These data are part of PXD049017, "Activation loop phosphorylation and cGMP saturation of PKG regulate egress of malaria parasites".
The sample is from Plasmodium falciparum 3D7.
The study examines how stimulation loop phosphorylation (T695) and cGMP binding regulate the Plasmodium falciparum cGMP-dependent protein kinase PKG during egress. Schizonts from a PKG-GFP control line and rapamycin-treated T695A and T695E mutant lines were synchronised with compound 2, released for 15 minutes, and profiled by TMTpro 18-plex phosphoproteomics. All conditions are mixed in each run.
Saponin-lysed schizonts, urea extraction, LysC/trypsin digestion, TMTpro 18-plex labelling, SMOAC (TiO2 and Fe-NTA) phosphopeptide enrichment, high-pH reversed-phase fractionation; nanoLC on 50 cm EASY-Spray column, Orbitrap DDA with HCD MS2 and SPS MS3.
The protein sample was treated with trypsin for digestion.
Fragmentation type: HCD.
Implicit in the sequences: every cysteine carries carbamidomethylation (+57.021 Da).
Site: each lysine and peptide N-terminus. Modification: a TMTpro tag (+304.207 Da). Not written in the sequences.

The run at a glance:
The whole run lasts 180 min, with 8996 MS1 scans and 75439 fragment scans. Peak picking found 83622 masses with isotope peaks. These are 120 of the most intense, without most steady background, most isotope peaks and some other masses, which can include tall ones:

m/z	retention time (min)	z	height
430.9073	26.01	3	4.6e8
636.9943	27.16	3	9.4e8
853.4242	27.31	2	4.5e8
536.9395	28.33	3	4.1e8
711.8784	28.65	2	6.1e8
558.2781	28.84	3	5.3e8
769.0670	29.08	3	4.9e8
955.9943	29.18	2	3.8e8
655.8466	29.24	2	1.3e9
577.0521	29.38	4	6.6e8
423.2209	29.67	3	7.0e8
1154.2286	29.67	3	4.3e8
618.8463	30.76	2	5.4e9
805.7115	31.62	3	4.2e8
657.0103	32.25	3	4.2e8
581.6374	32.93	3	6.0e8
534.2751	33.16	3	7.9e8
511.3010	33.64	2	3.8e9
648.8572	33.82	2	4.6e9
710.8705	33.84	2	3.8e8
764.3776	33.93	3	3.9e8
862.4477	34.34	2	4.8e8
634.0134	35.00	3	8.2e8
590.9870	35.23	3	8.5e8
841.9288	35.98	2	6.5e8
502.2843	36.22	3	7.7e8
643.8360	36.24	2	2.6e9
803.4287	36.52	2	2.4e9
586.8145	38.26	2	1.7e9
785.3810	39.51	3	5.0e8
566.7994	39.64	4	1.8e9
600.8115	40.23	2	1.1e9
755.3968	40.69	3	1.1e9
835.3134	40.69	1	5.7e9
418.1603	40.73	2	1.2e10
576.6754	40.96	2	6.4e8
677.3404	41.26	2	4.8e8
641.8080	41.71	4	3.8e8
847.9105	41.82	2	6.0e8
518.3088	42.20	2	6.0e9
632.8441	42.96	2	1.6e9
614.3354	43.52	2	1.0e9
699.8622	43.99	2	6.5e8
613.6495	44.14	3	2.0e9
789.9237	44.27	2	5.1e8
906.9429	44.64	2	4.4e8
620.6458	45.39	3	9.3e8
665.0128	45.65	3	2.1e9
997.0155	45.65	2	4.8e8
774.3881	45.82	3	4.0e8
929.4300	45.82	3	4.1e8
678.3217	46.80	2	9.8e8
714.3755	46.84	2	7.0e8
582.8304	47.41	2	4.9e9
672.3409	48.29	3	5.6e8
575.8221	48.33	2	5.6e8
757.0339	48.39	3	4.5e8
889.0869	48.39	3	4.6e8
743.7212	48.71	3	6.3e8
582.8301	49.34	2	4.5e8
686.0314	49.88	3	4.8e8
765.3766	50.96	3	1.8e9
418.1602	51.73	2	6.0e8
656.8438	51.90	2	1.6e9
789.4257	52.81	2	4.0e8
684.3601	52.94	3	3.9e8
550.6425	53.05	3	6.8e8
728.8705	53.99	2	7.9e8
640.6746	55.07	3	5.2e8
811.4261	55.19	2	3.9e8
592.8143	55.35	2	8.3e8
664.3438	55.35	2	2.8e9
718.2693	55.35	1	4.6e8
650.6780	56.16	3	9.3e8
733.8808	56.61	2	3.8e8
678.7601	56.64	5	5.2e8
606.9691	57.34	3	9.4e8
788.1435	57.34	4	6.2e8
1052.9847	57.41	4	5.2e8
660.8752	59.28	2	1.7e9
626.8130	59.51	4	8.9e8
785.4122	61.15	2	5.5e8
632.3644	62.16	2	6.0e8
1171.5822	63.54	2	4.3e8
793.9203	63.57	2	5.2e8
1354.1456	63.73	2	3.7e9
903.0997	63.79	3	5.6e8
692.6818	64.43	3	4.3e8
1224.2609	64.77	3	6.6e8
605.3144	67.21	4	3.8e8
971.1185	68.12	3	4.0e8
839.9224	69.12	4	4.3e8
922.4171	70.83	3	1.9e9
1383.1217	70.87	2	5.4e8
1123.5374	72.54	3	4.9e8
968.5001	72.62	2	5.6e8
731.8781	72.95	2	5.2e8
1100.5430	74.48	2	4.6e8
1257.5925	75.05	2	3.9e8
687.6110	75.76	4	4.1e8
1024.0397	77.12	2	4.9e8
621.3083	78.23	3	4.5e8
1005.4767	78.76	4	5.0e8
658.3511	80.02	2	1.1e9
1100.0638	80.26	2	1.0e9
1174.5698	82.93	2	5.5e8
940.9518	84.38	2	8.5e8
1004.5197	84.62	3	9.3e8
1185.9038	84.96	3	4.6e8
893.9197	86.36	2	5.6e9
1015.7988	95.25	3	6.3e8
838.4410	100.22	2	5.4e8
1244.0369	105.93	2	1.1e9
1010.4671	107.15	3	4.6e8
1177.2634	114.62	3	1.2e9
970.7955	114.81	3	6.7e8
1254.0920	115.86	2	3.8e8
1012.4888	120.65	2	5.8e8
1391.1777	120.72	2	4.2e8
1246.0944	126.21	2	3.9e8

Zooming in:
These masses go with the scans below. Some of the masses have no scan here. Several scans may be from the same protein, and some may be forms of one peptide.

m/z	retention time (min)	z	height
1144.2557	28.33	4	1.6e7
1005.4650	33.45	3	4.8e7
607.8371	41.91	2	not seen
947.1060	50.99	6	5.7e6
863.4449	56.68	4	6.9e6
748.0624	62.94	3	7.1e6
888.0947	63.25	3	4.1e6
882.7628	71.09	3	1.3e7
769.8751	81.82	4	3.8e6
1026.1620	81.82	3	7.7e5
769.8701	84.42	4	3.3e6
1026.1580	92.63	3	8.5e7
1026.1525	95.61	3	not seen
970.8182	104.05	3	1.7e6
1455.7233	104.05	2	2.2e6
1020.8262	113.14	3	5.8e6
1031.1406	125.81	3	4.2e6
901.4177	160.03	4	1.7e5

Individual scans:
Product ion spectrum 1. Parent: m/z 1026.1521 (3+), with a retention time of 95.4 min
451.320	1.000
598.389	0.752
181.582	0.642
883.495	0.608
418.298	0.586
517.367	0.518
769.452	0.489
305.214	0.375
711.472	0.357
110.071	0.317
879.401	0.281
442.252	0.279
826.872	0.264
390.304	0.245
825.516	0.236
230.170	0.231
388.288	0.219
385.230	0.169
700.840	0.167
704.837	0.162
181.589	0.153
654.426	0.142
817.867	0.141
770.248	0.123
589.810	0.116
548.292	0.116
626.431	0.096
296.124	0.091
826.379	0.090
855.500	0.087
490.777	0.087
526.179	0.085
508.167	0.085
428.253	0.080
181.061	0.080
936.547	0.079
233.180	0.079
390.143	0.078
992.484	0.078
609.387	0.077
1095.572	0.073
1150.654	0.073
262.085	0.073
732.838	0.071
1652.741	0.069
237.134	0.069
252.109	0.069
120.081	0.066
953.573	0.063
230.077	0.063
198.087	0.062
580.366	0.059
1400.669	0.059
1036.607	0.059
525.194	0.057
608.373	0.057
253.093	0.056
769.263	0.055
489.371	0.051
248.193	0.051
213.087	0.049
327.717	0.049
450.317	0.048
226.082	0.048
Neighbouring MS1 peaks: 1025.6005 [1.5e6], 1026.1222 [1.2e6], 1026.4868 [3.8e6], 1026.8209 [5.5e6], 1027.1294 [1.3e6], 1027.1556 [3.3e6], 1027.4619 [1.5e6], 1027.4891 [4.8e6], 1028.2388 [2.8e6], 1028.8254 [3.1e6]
First choice: IVHDNPDT(ph)NDEDINM(ox)QNLFK, strong
Ions assigned: 110.071 -> imm. H; 120.081 -> imm. F; 213.087 -> internal PD; 230.077 -> internal DN; 237.134 -> internal VH; 253.093 -> internal HD; 262.085 -> internal NM(ox); 305.214 -> tag ion; 327.717 -> b3 2+; 385.230 -> b4 2+; 390.143 -> internal NM(ox)Q; 390.304 -> a1; 418.298 -> b1; 442.252 -> b5 2+; 451.320 -> y1; 489.371 -> a2; 490.777 -> b6 2+; 517.367 -> b2; 548.292 -> b7 2+; 589.810 -> b8-H3PO4 2+; 598.389 -> y2; 626.431 -> a3; 654.426 -> b3; 711.472 -> y3; 769.452 -> b4; 825.516 -> y4; 826.379 -> b12-H3PO4 2+; 855.500 -> a5; 883.495 -> b5; 936.547 -> y5-NH3; 953.573 -> y5; 1036.607 -> y6-CH4SO; 1095.572 -> b7; 1150.654 -> y7-CH4SO

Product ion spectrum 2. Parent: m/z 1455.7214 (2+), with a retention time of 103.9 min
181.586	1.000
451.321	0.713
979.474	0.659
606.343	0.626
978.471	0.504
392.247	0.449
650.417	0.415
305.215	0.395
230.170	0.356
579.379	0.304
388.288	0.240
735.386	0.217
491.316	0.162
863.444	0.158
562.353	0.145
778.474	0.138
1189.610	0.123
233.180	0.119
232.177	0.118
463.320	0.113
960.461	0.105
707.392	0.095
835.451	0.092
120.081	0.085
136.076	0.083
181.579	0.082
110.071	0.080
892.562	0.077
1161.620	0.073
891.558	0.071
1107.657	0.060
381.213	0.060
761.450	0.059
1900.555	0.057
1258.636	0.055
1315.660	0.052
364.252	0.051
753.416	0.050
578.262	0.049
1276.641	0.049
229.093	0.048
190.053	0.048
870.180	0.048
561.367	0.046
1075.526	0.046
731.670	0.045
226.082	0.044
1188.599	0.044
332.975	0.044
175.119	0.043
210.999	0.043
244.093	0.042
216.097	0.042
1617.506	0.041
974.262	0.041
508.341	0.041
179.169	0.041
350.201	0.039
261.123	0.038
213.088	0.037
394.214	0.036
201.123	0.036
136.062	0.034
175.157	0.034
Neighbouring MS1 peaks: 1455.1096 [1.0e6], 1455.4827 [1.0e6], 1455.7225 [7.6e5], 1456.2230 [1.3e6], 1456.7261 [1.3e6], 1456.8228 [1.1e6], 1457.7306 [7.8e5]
First choice: SVDEQDPLSTFSNNT(ph)LQAQK, very weak; alternatively SVDEQDPLSTFS(ph)NNTLQAQK, very weak; alternatively SVDEQDPLS(ph)TFSNNTLQAQK, very weak; alternatively SVDEQDPLST(ph)FSNNTLQAQK, very weak
Positional isomers that this scan does not fully resolve.
Ions assigned under the best match: 120.081 -> imm. F; 201.123 -> internal LS; 213.088 -> internal DP; 216.097 -> internal QD-CO; 229.093 -> internal NN; 244.093 -> internal QD; 305.215 -> tag ion; 364.252 -> a1; 392.247 -> b1; 451.321 -> y1; 463.320 -> a2; 491.316 -> b2; 561.367 -> y2-H2O; 562.353 -> y2-NH3; 579.379 -> y2; 606.343 -> b3; 650.417 -> y3; 707.392 -> a4; 735.386 -> b4; 761.450 -> y4-NH3; 778.474 -> y4; 835.451 -> a5; 863.444 -> b5; 891.558 -> y5; 892.562 -> y5 13C; 960.461 -> b6-H2O; 978.471 -> b6; 1075.526 -> b7; 1188.599 -> b8

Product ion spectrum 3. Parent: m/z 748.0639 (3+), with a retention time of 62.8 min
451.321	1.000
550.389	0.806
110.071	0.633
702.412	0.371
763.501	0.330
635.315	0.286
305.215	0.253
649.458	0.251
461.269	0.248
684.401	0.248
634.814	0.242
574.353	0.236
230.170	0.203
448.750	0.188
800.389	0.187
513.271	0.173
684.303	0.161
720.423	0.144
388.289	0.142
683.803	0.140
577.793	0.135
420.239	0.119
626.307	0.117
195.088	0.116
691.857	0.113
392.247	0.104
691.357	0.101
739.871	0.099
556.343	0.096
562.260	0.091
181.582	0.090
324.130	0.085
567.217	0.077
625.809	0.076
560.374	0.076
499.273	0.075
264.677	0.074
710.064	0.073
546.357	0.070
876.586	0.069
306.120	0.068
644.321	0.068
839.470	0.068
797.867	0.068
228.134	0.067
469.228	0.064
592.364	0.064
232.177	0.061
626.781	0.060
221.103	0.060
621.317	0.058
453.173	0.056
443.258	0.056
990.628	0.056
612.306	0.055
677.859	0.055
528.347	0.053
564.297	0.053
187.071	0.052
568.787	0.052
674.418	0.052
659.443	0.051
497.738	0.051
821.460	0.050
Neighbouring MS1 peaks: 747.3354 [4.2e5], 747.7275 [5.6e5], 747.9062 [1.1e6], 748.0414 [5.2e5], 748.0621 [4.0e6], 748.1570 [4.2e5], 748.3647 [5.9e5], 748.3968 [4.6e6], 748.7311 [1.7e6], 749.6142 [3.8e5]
First choice: SS(ph)IQHGEENLNVVK, strong; alternatively S(ph)SIQHGEENLNVVK, very weak
Positional isomers that this scan does not fully resolve.
Ions assigned under the best match: 110.071 -> imm. H; 187.071 -> internal GE; 195.088 -> internal HG; 228.134 -> internal NL; 305.215 -> tag ion; 306.120 -> internal HGE-H2O; 324.130 -> internal HGE; 392.247 -> b1; 420.239 -> b5-H3PO4 2+; 448.750 -> b6-H3PO4 2+; 451.321 -> y1; 453.173 -> internal HGEE; 461.269 -> b2-H3PO4; 469.228 -> b5 2+; 497.738 -> b6 2+; 513.271 -> b7-H3PO4 2+; 550.389 -> y2; 562.260 -> b7 2+; 574.353 -> b3-H3PO4; 577.793 -> b8-H3PO4 2+; 626.781 -> b8 2+; 634.814 -> b9-H3PO4 2+; 635.315 -> b9-H3PO4 2+ 13C; 649.458 -> y3; 683.803 -> b9 2+; 684.303 -> b9 2+ 13C; 691.357 -> b10-H3PO4 2+; 691.857 -> b10-H3PO4 2+ 13C; 702.412 -> b4-H3PO4; 763.501 -> y4; 800.389 -> b4; 839.470 -> b5-H3PO4; 876.586 -> y5; 990.628 -> y6

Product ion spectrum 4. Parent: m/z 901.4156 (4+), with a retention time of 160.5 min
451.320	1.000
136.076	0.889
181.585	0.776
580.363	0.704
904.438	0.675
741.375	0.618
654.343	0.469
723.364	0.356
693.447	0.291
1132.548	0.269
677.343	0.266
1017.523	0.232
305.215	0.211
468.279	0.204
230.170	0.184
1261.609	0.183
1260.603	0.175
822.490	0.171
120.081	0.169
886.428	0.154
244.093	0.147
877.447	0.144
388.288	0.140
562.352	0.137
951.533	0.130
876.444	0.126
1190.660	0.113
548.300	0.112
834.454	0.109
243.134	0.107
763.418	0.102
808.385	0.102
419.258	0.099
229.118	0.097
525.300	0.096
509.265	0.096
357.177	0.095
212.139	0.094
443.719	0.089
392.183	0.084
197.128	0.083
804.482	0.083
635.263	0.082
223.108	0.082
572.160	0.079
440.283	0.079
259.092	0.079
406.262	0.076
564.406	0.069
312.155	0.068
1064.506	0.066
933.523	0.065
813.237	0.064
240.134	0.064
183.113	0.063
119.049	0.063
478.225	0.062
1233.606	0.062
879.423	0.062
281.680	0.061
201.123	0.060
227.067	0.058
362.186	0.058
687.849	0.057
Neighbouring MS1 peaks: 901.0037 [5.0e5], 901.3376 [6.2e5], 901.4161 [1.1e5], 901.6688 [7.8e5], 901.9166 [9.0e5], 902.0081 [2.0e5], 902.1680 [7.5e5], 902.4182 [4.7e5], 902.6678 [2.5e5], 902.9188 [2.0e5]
First choice: not identified

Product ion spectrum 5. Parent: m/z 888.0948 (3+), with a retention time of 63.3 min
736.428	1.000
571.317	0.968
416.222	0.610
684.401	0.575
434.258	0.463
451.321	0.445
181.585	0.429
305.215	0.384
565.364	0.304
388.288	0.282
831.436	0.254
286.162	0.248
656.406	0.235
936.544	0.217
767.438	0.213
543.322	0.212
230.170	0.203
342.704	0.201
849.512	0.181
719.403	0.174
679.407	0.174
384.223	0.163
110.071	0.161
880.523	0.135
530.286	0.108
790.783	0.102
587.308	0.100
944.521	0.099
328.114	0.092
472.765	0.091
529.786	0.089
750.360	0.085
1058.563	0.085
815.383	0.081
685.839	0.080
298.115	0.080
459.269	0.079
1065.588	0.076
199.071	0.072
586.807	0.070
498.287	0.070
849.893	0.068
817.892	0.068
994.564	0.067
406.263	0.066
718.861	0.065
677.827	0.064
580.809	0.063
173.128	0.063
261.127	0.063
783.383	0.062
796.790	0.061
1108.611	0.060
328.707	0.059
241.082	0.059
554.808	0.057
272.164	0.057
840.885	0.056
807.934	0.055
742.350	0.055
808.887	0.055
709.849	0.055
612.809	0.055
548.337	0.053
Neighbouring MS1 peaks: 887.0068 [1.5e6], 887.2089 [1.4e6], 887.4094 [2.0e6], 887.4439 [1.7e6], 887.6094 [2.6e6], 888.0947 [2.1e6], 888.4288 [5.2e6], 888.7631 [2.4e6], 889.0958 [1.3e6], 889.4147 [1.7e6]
First choice: EHIM(ox)INNS(ph)EEESIGNNK, very strong
Ions assigned: 110.071 -> imm. H; 261.127 -> internal IM(ox); 286.162 -> b2 2+; 305.215 -> tag ion; 342.704 -> b3 2+; 406.263 -> a1; 416.222 -> b4 2+; 434.258 -> b1; 451.321 -> y1; 472.765 -> b5 2+; 529.786 -> b6 2+; 530.286 -> b6 2+ 13C; 543.322 -> a2; 548.337 -> y2-NH3; 565.364 -> y2; 571.317 -> b2; 586.807 -> b7 2+; 587.308 -> b7 2+ 13C; 656.406 -> a3; 679.407 -> y3; 684.401 -> b3; 685.839 -> b9-H3PO4 2+; 719.403 -> y4-NH3; 736.428 -> y4; 750.360 -> b10-H3PO4 2+; 767.438 -> b4-CH4SO; 831.436 -> b4; 849.512 -> y5; 880.523 -> b5-CH4SO; 936.544 -> y6; 944.521 -> b5; 994.564 -> b6-CH4SO; 1058.563 -> b6; 1065.588 -> y7; 1108.611 -> b7-CH4SO

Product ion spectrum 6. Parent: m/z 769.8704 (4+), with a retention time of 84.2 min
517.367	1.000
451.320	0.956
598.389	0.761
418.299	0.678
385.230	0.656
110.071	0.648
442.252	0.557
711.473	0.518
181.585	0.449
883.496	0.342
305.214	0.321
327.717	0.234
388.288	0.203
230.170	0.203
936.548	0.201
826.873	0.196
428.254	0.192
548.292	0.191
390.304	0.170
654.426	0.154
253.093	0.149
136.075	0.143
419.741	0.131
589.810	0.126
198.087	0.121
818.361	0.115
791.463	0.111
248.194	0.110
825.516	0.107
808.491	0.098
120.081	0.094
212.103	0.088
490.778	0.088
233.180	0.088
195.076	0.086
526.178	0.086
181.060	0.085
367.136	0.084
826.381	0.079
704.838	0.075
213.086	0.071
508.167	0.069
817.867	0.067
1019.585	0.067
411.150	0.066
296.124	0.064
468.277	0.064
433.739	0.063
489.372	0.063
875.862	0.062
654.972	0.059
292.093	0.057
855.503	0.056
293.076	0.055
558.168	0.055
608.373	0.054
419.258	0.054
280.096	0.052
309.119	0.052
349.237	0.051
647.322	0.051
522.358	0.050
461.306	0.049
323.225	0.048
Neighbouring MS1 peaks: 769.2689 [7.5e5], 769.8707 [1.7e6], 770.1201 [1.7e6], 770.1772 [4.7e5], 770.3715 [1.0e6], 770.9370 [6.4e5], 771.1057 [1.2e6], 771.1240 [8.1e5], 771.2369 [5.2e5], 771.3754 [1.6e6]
Same neutral mass as scan 1, in a different charge state, but 11 min earlier. Recurring here: that scan's b5, b5 2+, b6 2+, b7 2+, y1, y2, y3 and y4.
First choice: IVHDNPDT(ph)NDEDINM(ox)QNLFK, very strong
Ions assigned: 110.071 -> imm. H; 120.081 -> imm. F; 212.103 -> internal NP; 213.086 -> internal PD; 253.093 -> internal HD; 305.214 -> tag ion; 327.717 -> b3 2+; 367.136 -> internal HDN; 385.230 -> b4 2+; 390.304 -> a1; 418.299 -> b1; 433.739 -> b5-NH3 2+; 442.252 -> b5 2+; 451.320 -> y1; 489.372 -> a2; 490.778 -> b6 2+; 517.367 -> b2; 548.292 -> b7 2+; 589.810 -> b8-H3PO4 2+; 598.389 -> y2; 654.426 -> b3; 711.473 -> y3; 808.491 -> y4-NH3; 825.516 -> y4; 826.381 -> b12-H3PO4 2+; 855.503 -> a5; 883.496 -> b5; 936.548 -> y5-NH3

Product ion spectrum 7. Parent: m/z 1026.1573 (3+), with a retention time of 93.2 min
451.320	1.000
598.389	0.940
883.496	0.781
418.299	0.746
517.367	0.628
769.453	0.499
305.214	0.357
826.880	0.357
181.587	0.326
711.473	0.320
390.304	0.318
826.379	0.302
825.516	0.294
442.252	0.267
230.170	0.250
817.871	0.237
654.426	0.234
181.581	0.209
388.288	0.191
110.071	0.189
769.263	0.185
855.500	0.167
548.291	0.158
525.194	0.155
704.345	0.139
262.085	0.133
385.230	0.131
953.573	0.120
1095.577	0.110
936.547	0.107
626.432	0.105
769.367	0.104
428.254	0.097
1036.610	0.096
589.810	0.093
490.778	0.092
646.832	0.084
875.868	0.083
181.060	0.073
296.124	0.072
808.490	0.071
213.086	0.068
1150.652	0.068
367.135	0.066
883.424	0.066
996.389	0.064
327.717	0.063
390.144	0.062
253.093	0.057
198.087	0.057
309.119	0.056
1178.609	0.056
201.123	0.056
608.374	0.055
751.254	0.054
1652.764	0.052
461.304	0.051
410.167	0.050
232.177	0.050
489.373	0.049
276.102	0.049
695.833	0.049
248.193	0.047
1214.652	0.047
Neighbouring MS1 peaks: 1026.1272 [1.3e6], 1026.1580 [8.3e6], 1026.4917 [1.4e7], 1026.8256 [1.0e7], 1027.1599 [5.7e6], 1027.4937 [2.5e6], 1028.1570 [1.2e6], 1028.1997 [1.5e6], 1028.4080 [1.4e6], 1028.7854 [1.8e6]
Same neutral mass as scan 6, at another charge, but 9 min later. Shared peaks include scan 6's b5, b5 2+, b6 2+, b7 2+, y1, y2, y3 and y4.
First choice: IVHDNPDT(ph)NDEDINM(ox)QNLFK, very strong
Ions assigned: 110.071 -> imm. H; 213.086 -> internal PD; 253.093 -> internal HD; 262.085 -> internal NM(ox); 276.102 -> internal M(ox)Q; 305.214 -> tag ion; 327.717 -> b3 2+; 367.135 -> internal HDN; 385.230 -> b4 2+; 390.144 -> internal NM(ox)Q; 390.304 -> a1; 418.299 -> b1; 442.252 -> b5 2+; 451.320 -> y1; 489.373 -> a2; 490.778 -> b6 2+; 517.367 -> b2; 548.291 -> b7 2+; 589.810 -> b8-H3PO4 2+; 598.389 -> y2; 626.432 -> a3; 646.832 -> b9-H3PO4 2+; 654.426 -> b3; 704.345 -> b10-H3PO4 2+; 711.473 -> y3; 769.453 -> b4; 808.490 -> y4-NH3; 825.516 -> y4; 826.379 -> b12-H3PO4 2+; 826.880 -> b12-H3PO4 2+ 13C; 855.500 -> a5; 883.496 -> b5; 936.547 -> y5-NH3; 953.573 -> y5; 1036.610 -> y6-CH4SO; 1095.577 -> b7; 1150.652 -> y7-CH4SO; 1178.609 -> b8-H3PO4; 1214.652 -> y7

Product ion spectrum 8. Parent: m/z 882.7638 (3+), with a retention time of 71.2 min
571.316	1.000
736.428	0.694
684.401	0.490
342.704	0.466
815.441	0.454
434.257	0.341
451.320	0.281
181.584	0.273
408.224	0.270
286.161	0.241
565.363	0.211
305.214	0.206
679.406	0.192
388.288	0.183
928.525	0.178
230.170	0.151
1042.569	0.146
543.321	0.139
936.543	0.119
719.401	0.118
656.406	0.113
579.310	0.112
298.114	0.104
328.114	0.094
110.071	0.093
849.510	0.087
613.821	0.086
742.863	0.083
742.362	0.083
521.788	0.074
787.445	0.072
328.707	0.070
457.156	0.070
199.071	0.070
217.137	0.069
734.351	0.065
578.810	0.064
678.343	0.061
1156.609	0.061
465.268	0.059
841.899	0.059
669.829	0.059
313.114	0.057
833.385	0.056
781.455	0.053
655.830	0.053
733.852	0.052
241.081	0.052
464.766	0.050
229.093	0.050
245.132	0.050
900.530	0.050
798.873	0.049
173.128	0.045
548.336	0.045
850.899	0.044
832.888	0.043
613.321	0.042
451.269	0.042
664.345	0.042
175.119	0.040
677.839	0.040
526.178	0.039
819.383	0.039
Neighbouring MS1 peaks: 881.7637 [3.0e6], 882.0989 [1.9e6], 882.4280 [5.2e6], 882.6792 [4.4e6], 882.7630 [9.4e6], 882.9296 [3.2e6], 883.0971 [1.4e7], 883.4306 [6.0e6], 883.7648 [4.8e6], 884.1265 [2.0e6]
Against scan 5, this peptide measures about 15.99 Da lighter. Recurring here: that scan's b3, b3 2+, y1, y2, y3, y4, y5 and y6. Shifted by that mass, divided by the ion's charge: scan 5's b4 to 815.441, b4 2+ to 408.224, b5 to 928.525, b5 2+ to 464.766, b6 to 1042.569.
First choice: EHIMINNS(ph)EEESIGNNK, very strong
Ions assigned: 110.071 -> imm. H; 217.137 -> internal IM-CO; 229.093 -> internal NN; 245.132 -> internal IM; 286.161 -> b2 2+; 305.214 -> tag ion; 342.704 -> b3 2+; 408.224 -> b4 2+; 434.257 -> b1; 451.320 -> y1; 464.766 -> b5 2+; 465.268 -> b5 2+ 13C; 521.788 -> b6 2+; 543.321 -> a2; 548.336 -> y2-NH3; 565.363 -> y2; 571.316 -> b2; 578.810 -> b7 2+; 613.321 -> b8-H3PO4 2+; 656.406 -> a3; 677.839 -> b9-H3PO4 2+; 678.343 -> b9-H3PO4 2+ 13C; 679.406 -> y3; 684.401 -> b3; 719.401 -> y4-NH3; 736.428 -> y4; 742.362 -> b10-H3PO4 2+; 742.863 -> b10-H3PO4 2+ 13C; 787.445 -> a4; 815.441 -> b4; 849.510 -> y5; 900.530 -> a5; 928.525 -> b5; 936.543 -> y6; 1042.569 -> b6; 1156.609 -> b7

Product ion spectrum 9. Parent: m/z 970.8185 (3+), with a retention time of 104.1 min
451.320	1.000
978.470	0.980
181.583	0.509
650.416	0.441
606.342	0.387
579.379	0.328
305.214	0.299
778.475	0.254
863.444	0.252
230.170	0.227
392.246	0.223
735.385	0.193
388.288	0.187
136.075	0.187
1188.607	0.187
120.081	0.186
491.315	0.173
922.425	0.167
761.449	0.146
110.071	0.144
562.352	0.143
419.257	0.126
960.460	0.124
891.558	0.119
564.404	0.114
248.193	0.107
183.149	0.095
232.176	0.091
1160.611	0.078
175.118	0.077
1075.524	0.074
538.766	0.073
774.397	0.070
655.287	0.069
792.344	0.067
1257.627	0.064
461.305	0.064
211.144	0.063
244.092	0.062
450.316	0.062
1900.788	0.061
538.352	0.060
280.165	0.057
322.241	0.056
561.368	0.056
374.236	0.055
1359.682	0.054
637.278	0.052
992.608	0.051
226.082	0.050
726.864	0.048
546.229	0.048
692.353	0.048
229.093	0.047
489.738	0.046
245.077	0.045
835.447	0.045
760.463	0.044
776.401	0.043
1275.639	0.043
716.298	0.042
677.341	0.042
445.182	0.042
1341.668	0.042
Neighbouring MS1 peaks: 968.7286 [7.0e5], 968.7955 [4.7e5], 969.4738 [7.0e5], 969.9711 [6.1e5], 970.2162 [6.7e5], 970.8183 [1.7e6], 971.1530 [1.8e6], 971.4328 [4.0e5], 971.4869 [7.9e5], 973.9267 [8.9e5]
First choice: SVDEQDPLSTFS(ph)NNTLQAQK, moderate; alternatively SVDEQDPLST(ph)FSNNTLQAQK, very weak
Positional isomers that this scan does not fully resolve.
Ions assigned under the best match: 120.081 -> imm. F; 183.149 -> internal PL-CO; 211.144 -> internal PL; 229.093 -> internal NN; 244.092 -> internal QD; 245.077 -> internal DE; 305.214 -> tag ion; 392.246 -> b1; 451.320 -> y1; 491.315 -> b2; 561.368 -> y2-H2O; 562.352 -> y2-NH3; 579.379 -> y2; 606.342 -> b3; 650.416 -> y3; 735.385 -> b4; 760.463 -> y4-H2O; 761.449 -> y4-NH3; 778.475 -> y4; 835.447 -> a5; 863.444 -> b5; 891.558 -> y5; 960.460 -> b6-H2O; 978.470 -> b6; 992.608 -> y6; 1075.524 -> b7; 1160.611 -> a8; 1188.607 -> b8; 1257.627 -> b9-H2O; 1275.639 -> b9

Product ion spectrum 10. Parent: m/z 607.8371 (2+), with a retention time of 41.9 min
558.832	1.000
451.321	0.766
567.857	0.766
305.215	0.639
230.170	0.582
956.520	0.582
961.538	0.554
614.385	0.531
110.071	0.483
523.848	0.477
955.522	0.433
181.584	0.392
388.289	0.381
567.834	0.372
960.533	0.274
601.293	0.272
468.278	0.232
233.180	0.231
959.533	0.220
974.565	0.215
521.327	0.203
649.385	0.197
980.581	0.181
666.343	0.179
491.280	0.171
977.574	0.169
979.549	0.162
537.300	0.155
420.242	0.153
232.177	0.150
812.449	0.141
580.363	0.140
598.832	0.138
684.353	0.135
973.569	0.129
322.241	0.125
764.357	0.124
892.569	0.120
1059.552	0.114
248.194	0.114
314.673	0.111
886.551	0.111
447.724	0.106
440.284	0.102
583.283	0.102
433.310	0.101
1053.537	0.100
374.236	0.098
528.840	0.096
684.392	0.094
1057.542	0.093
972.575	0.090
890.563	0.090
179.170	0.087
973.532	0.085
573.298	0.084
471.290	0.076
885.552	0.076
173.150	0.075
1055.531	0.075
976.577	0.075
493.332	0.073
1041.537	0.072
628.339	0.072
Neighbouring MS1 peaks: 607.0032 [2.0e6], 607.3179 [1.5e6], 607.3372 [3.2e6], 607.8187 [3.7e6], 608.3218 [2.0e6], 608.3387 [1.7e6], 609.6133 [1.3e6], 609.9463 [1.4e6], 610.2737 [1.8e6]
First choice: not identified

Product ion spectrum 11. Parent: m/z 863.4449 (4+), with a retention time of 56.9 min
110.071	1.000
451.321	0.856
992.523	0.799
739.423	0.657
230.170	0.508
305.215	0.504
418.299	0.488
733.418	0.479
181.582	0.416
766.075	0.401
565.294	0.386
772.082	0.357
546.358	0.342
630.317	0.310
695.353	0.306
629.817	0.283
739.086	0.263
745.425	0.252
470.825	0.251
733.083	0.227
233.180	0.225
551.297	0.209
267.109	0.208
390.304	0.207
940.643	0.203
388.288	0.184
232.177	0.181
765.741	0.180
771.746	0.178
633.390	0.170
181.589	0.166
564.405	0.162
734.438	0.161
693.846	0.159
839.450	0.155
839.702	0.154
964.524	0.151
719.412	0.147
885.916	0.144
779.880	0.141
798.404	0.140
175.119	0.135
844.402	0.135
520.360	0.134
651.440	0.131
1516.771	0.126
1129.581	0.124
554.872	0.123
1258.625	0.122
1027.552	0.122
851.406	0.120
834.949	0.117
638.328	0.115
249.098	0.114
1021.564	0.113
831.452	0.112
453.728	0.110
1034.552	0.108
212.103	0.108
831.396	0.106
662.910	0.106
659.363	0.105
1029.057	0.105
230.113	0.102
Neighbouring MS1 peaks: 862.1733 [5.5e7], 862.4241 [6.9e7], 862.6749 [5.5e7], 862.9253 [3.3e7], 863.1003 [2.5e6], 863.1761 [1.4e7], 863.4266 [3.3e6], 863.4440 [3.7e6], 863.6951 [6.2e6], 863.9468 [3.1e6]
First choice: IQSTEEHEQNGETLQTDS(ph)VGKK, strong; alternatively IQSTEEHEQNGETLQT(ph)DSVGKK, very weak
Positional isomers that this scan does not fully resolve.
Ions assigned under the best match: 110.071 -> imm. H; 305.215 -> tag ion; 390.304 -> a1; 418.299 -> b1; 451.321 -> y1; 470.825 -> y3 2+; 520.360 -> y4 2+; 546.358 -> b2; 554.872 -> y5-H3PO4 2+; 565.294 -> b7 2+; 629.817 -> b8 2+; 630.317 -> b8 2+ 13C; 633.390 -> b3; 662.910 -> y7-H3PO4 2+; 693.846 -> b9 2+; 734.438 -> b4; 885.916 -> b13-NH3 2+; 940.643 -> y3; 964.524 -> a6; 992.523 -> b6; 1129.581 -> b7; 1258.625 -> b8

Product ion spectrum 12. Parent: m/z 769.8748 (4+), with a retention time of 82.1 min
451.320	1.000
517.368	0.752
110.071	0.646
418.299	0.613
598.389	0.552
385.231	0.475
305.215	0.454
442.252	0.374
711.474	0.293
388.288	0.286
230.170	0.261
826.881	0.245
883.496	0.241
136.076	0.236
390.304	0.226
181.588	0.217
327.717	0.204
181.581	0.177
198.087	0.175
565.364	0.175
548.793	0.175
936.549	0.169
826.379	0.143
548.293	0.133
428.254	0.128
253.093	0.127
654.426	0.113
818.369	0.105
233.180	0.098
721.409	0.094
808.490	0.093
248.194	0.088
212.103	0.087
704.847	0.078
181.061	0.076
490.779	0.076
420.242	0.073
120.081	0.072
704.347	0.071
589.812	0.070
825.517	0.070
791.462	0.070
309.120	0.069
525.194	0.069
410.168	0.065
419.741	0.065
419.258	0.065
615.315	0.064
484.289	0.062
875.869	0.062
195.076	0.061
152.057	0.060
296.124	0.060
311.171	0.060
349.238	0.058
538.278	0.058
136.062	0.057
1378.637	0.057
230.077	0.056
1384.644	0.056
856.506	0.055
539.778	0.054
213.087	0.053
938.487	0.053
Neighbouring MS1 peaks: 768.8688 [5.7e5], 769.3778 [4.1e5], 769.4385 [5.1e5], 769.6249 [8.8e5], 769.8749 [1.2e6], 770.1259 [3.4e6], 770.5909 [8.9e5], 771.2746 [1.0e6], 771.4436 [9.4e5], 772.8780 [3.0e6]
Same precursor as scan 6, but 2 min earlier. Recurring here: scan 6's b5, b5 2+, b6 2+, b7 2+, y1, y2, y3 and y4.
First choice: IVHDNPDT(ph)NDEDINM(ox)QNLFK, strong
Ions assigned: 110.071 -> imm. H; 120.081 -> imm. F; 212.103 -> internal NP; 213.087 -> internal PD; 230.077 -> internal DN; 253.093 -> internal HD; 305.215 -> tag ion; 327.717 -> b3 2+; 385.231 -> b4 2+; 390.304 -> a1; 418.299 -> b1; 442.252 -> b5 2+; 451.320 -> y1; 490.779 -> b6 2+; 517.368 -> b2; 539.778 -> b7-NH3 2+; 548.293 -> b7 2+; 548.793 -> b7 2+ 13C; 589.812 -> b8-H3PO4 2+; 598.389 -> y2; 654.426 -> b3; 704.347 -> b10-H3PO4 2+; 704.847 -> b10-H3PO4 2+ 13C; 711.474 -> y3; 808.490 -> y4-NH3; 825.517 -> y4; 826.379 -> b12-H3PO4 2+; 826.881 -> b12-H3PO4 2+ 13C; 883.496 -> b5; 936.549 -> y5-NH3

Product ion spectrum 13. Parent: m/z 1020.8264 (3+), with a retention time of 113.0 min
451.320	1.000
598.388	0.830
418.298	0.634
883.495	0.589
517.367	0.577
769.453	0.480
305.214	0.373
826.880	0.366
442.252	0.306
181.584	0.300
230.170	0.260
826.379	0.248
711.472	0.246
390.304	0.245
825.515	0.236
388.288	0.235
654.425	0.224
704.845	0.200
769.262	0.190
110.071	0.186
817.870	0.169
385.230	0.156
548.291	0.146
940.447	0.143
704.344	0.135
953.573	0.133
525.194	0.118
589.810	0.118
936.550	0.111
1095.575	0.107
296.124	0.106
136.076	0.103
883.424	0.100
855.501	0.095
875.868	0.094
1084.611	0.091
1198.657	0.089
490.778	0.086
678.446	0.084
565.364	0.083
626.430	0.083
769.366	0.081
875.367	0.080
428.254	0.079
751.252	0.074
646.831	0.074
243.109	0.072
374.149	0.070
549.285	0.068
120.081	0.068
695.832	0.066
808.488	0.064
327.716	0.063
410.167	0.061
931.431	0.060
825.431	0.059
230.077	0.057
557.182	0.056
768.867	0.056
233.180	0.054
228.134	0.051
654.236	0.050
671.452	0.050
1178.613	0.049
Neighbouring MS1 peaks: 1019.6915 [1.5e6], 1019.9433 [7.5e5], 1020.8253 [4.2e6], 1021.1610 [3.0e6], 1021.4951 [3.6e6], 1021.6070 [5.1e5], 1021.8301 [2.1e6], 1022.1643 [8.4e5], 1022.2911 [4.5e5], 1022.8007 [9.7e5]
Relative to scan 1, this peptide measures about 15.98 Da lighter. Shared peaks include that scan's b6 2+, b7, b7 2+, y1, y2, y3, y4 and y5.
First choice: IVHDNPDT(ph)NDEDINMQNLFK, very strong
Ions assigned: 110.071 -> imm. H; 120.081 -> imm. F; 228.134 -> internal IN; 230.077 -> internal DN; 243.109 -> internal QN; 305.214 -> tag ion; 327.716 -> b3 2+; 374.149 -> internal NMQ; 385.230 -> b4 2+; 390.304 -> a1; 418.298 -> b1; 442.252 -> b5 2+; 451.320 -> y1; 490.778 -> b6 2+; 517.367 -> b2; 548.291 -> b7 2+; 589.810 -> b8-H3PO4 2+; 598.388 -> y2; 626.430 -> a3; 646.831 -> b9-H3PO4 2+; 654.425 -> b3; 704.344 -> b10-H3PO4 2+; 704.845 -> b10-H3PO4 2+ 13C; 711.472 -> y3; 768.867 -> b11-H3PO4 2+; 769.366 -> b11-H3PO4 2+ 13C; 769.453 -> b4; 808.488 -> y4-NH3; 825.515 -> y4; 826.379 -> b12-H3PO4 2+; 826.880 -> b12-H3PO4 2+ 13C; 855.501 -> a5; 875.367 -> b12 2+; 875.868 -> b12 2+ 13C; 883.495 -> b5; 936.550 -> y5-NH3; 953.573 -> y5; 1084.611 -> y6; 1095.575 -> b7; 1178.613 -> b8-H3PO4; 1198.657 -> y7

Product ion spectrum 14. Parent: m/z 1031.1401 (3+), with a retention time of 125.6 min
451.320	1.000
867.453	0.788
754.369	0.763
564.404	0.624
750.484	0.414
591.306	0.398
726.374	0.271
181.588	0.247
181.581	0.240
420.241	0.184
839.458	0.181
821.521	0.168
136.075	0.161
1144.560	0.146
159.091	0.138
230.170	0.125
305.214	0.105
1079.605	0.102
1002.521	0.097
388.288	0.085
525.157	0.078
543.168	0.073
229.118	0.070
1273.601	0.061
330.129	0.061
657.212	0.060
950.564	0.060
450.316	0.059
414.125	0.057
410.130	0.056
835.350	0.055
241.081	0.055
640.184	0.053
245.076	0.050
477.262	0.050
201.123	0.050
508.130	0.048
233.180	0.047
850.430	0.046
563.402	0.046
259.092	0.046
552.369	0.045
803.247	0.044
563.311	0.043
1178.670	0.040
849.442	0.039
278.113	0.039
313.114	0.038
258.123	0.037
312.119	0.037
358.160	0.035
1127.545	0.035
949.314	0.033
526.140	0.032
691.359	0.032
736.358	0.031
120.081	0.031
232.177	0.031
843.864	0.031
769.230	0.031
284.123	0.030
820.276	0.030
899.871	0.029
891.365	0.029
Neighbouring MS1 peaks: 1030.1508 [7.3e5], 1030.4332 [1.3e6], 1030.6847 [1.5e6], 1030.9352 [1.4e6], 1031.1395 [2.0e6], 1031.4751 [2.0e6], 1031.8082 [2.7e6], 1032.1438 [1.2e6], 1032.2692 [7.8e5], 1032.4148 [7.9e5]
First choice: DGNYIYNES(ph)DNDEVEEAWLK, very strong
Ions assigned: 136.075 -> imm. Y; 159.091 -> imm. W; 201.123 -> internal EV-CO; 229.118 -> internal EV; 241.081 -> internal EE-H2O; 245.076 -> internal DE; 258.123 -> internal AW; 259.092 -> internal EE; 278.113 -> internal NY; 305.214 -> tag ion; 312.119 -> internal EEA-H2O; 330.129 -> internal EEA; 358.160 -> internal EVE; 420.241 -> b1; 451.320 -> y1; 477.262 -> b2; 563.311 -> a3; 564.404 -> y2; 591.306 -> b3; 726.374 -> a4; 736.358 -> b4-H2O; 750.484 -> y3; 754.369 -> b4; 821.521 -> y4; 839.458 -> a5; 849.442 -> b5-H2O; 850.430 -> b5-NH3; 867.453 -> b5; 950.564 -> y5; 1079.605 -> y6; 1144.560 -> b7; 1178.670 -> y7; 1273.601 -> b8

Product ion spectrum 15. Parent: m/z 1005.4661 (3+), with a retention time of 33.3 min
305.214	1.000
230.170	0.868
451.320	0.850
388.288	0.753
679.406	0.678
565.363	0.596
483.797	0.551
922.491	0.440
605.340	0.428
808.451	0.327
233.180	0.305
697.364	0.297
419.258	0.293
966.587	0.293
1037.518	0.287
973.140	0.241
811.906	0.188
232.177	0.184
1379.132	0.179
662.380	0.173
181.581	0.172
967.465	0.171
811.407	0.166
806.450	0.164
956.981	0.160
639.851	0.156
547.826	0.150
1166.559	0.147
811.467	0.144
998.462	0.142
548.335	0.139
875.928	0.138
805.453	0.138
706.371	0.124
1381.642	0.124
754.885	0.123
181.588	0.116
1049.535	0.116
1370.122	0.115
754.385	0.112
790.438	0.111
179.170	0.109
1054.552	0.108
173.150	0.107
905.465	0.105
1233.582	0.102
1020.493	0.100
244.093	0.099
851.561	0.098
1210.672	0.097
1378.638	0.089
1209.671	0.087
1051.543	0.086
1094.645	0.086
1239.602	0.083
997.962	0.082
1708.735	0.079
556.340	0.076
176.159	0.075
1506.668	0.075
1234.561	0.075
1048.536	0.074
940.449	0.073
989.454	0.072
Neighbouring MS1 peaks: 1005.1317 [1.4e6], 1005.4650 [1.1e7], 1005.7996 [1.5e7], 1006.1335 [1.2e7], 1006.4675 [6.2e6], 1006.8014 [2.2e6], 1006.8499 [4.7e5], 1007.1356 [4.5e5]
First choice: NKDQDS(ph)DNNEEDNENNK, very strong
Ions assigned: 244.093 -> internal DQ; 305.214 -> tag ion; 419.258 -> b1; 451.320 -> y1; 483.797 -> b3 2+; 547.826 -> b4 2+; 548.335 -> y2-NH3; 565.363 -> y2; 605.340 -> b5 2+; 639.851 -> b6-H3PO4 2+; 662.380 -> y3-NH3; 679.406 -> y3; 697.364 -> b7-H3PO4 2+; 754.385 -> b8-H3PO4 2+; 754.885 -> b8-H3PO4 2+ 13C; 790.438 -> y4-H2O; 808.451 -> y4; 811.407 -> b9-H3PO4 2+; 811.906 -> b9-H3PO4 2+ 13C; 851.561 -> b2; 875.928 -> b10-H3PO4 2+; 905.465 -> y5-NH3; 922.491 -> y5; 940.449 -> b11-H3PO4 2+; 966.587 -> b3; 997.962 -> b12-H3PO4 2+; 998.462 -> b12-H3PO4 2+ 13C; 1020.493 -> y6-NH3; 1037.518 -> y6; 1094.645 -> b4; 1166.559 -> y7; 1209.671 -> b5; 1210.672 -> b5 13C; 1506.668 -> y10-NH3

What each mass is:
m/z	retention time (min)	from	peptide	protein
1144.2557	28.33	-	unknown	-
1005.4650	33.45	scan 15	NKDQDS(ph)DNNEEDNENNK	GYF domain-containing protein (Q8IJ89)
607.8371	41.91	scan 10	unknown	-
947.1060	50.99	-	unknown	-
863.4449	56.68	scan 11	IQSTEEHEQNGETLQTDS(ph)VGKK (site uncertain)	GYF domain-containing protein (Q8IJ89)
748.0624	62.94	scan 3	SS(ph)IQHGEENLNVVK (site uncertain)	GYF domain-containing protein (Q8IJ89)
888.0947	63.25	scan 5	EHIM(ox)INNS(ph)EEESIGNNK	GYF domain-containing protein (Q8IJ89)
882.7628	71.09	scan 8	EHIMINNS(ph)EEESIGNNK	GYF domain-containing protein (Q8IJ89)
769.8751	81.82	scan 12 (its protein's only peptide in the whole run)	IVHDNPDT(ph)NDEDINM(ox)QNLFK	eIF3h C-terminal domain-containing protein (Q8ILQ3) (rests on one peptide)
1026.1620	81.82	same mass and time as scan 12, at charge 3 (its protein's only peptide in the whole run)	IVHDNPDT(ph)NDEDINM(ox)QNLFK	eIF3h C-terminal domain-containing protein (Q8ILQ3) (rests on one peptide)
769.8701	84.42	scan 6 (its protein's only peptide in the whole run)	IVHDNPDT(ph)NDEDINM(ox)QNLFK	eIF3h C-terminal domain-containing protein (Q8ILQ3) (rests on one peptide)
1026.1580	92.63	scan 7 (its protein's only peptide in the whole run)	IVHDNPDT(ph)NDEDINM(ox)QNLFK	eIF3h C-terminal domain-containing protein (Q8ILQ3) (rests on one peptide)
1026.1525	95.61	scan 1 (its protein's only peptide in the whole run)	IVHDNPDT(ph)NDEDINM(ox)QNLFK	eIF3h C-terminal domain-containing protein (Q8ILQ3) (rests on one peptide)
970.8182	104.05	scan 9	SVDEQDPLSTFS(ph)NNTLQAQK (site uncertain)	GYF domain-containing protein (Q8IJ89)
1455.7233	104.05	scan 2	SVDEQDPLSTFSNNT(ph)LQAQK (site uncertain)	GYF domain-containing protein (Q8IJ89)
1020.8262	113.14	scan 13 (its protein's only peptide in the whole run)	IVHDNPDT(ph)NDEDINMQNLFK	eIF3h C-terminal domain-containing protein (Q8ILQ3) (rests on one peptide)
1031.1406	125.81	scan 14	DGNYIYNES(ph)DNDEVEEAWLK	GYF domain-containing protein (Q8IJ89)
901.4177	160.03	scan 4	unknown	-

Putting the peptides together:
- Scans 2, 3, 5, 8, 9, 11, 14 and 15: 6 peptides of GYF domain-containing protein (PF3D7_1031600, Q8IJ89). These scans cover residues 335-374, 457-478, 489-502, 607-623 and 798-814 of its 904 residues.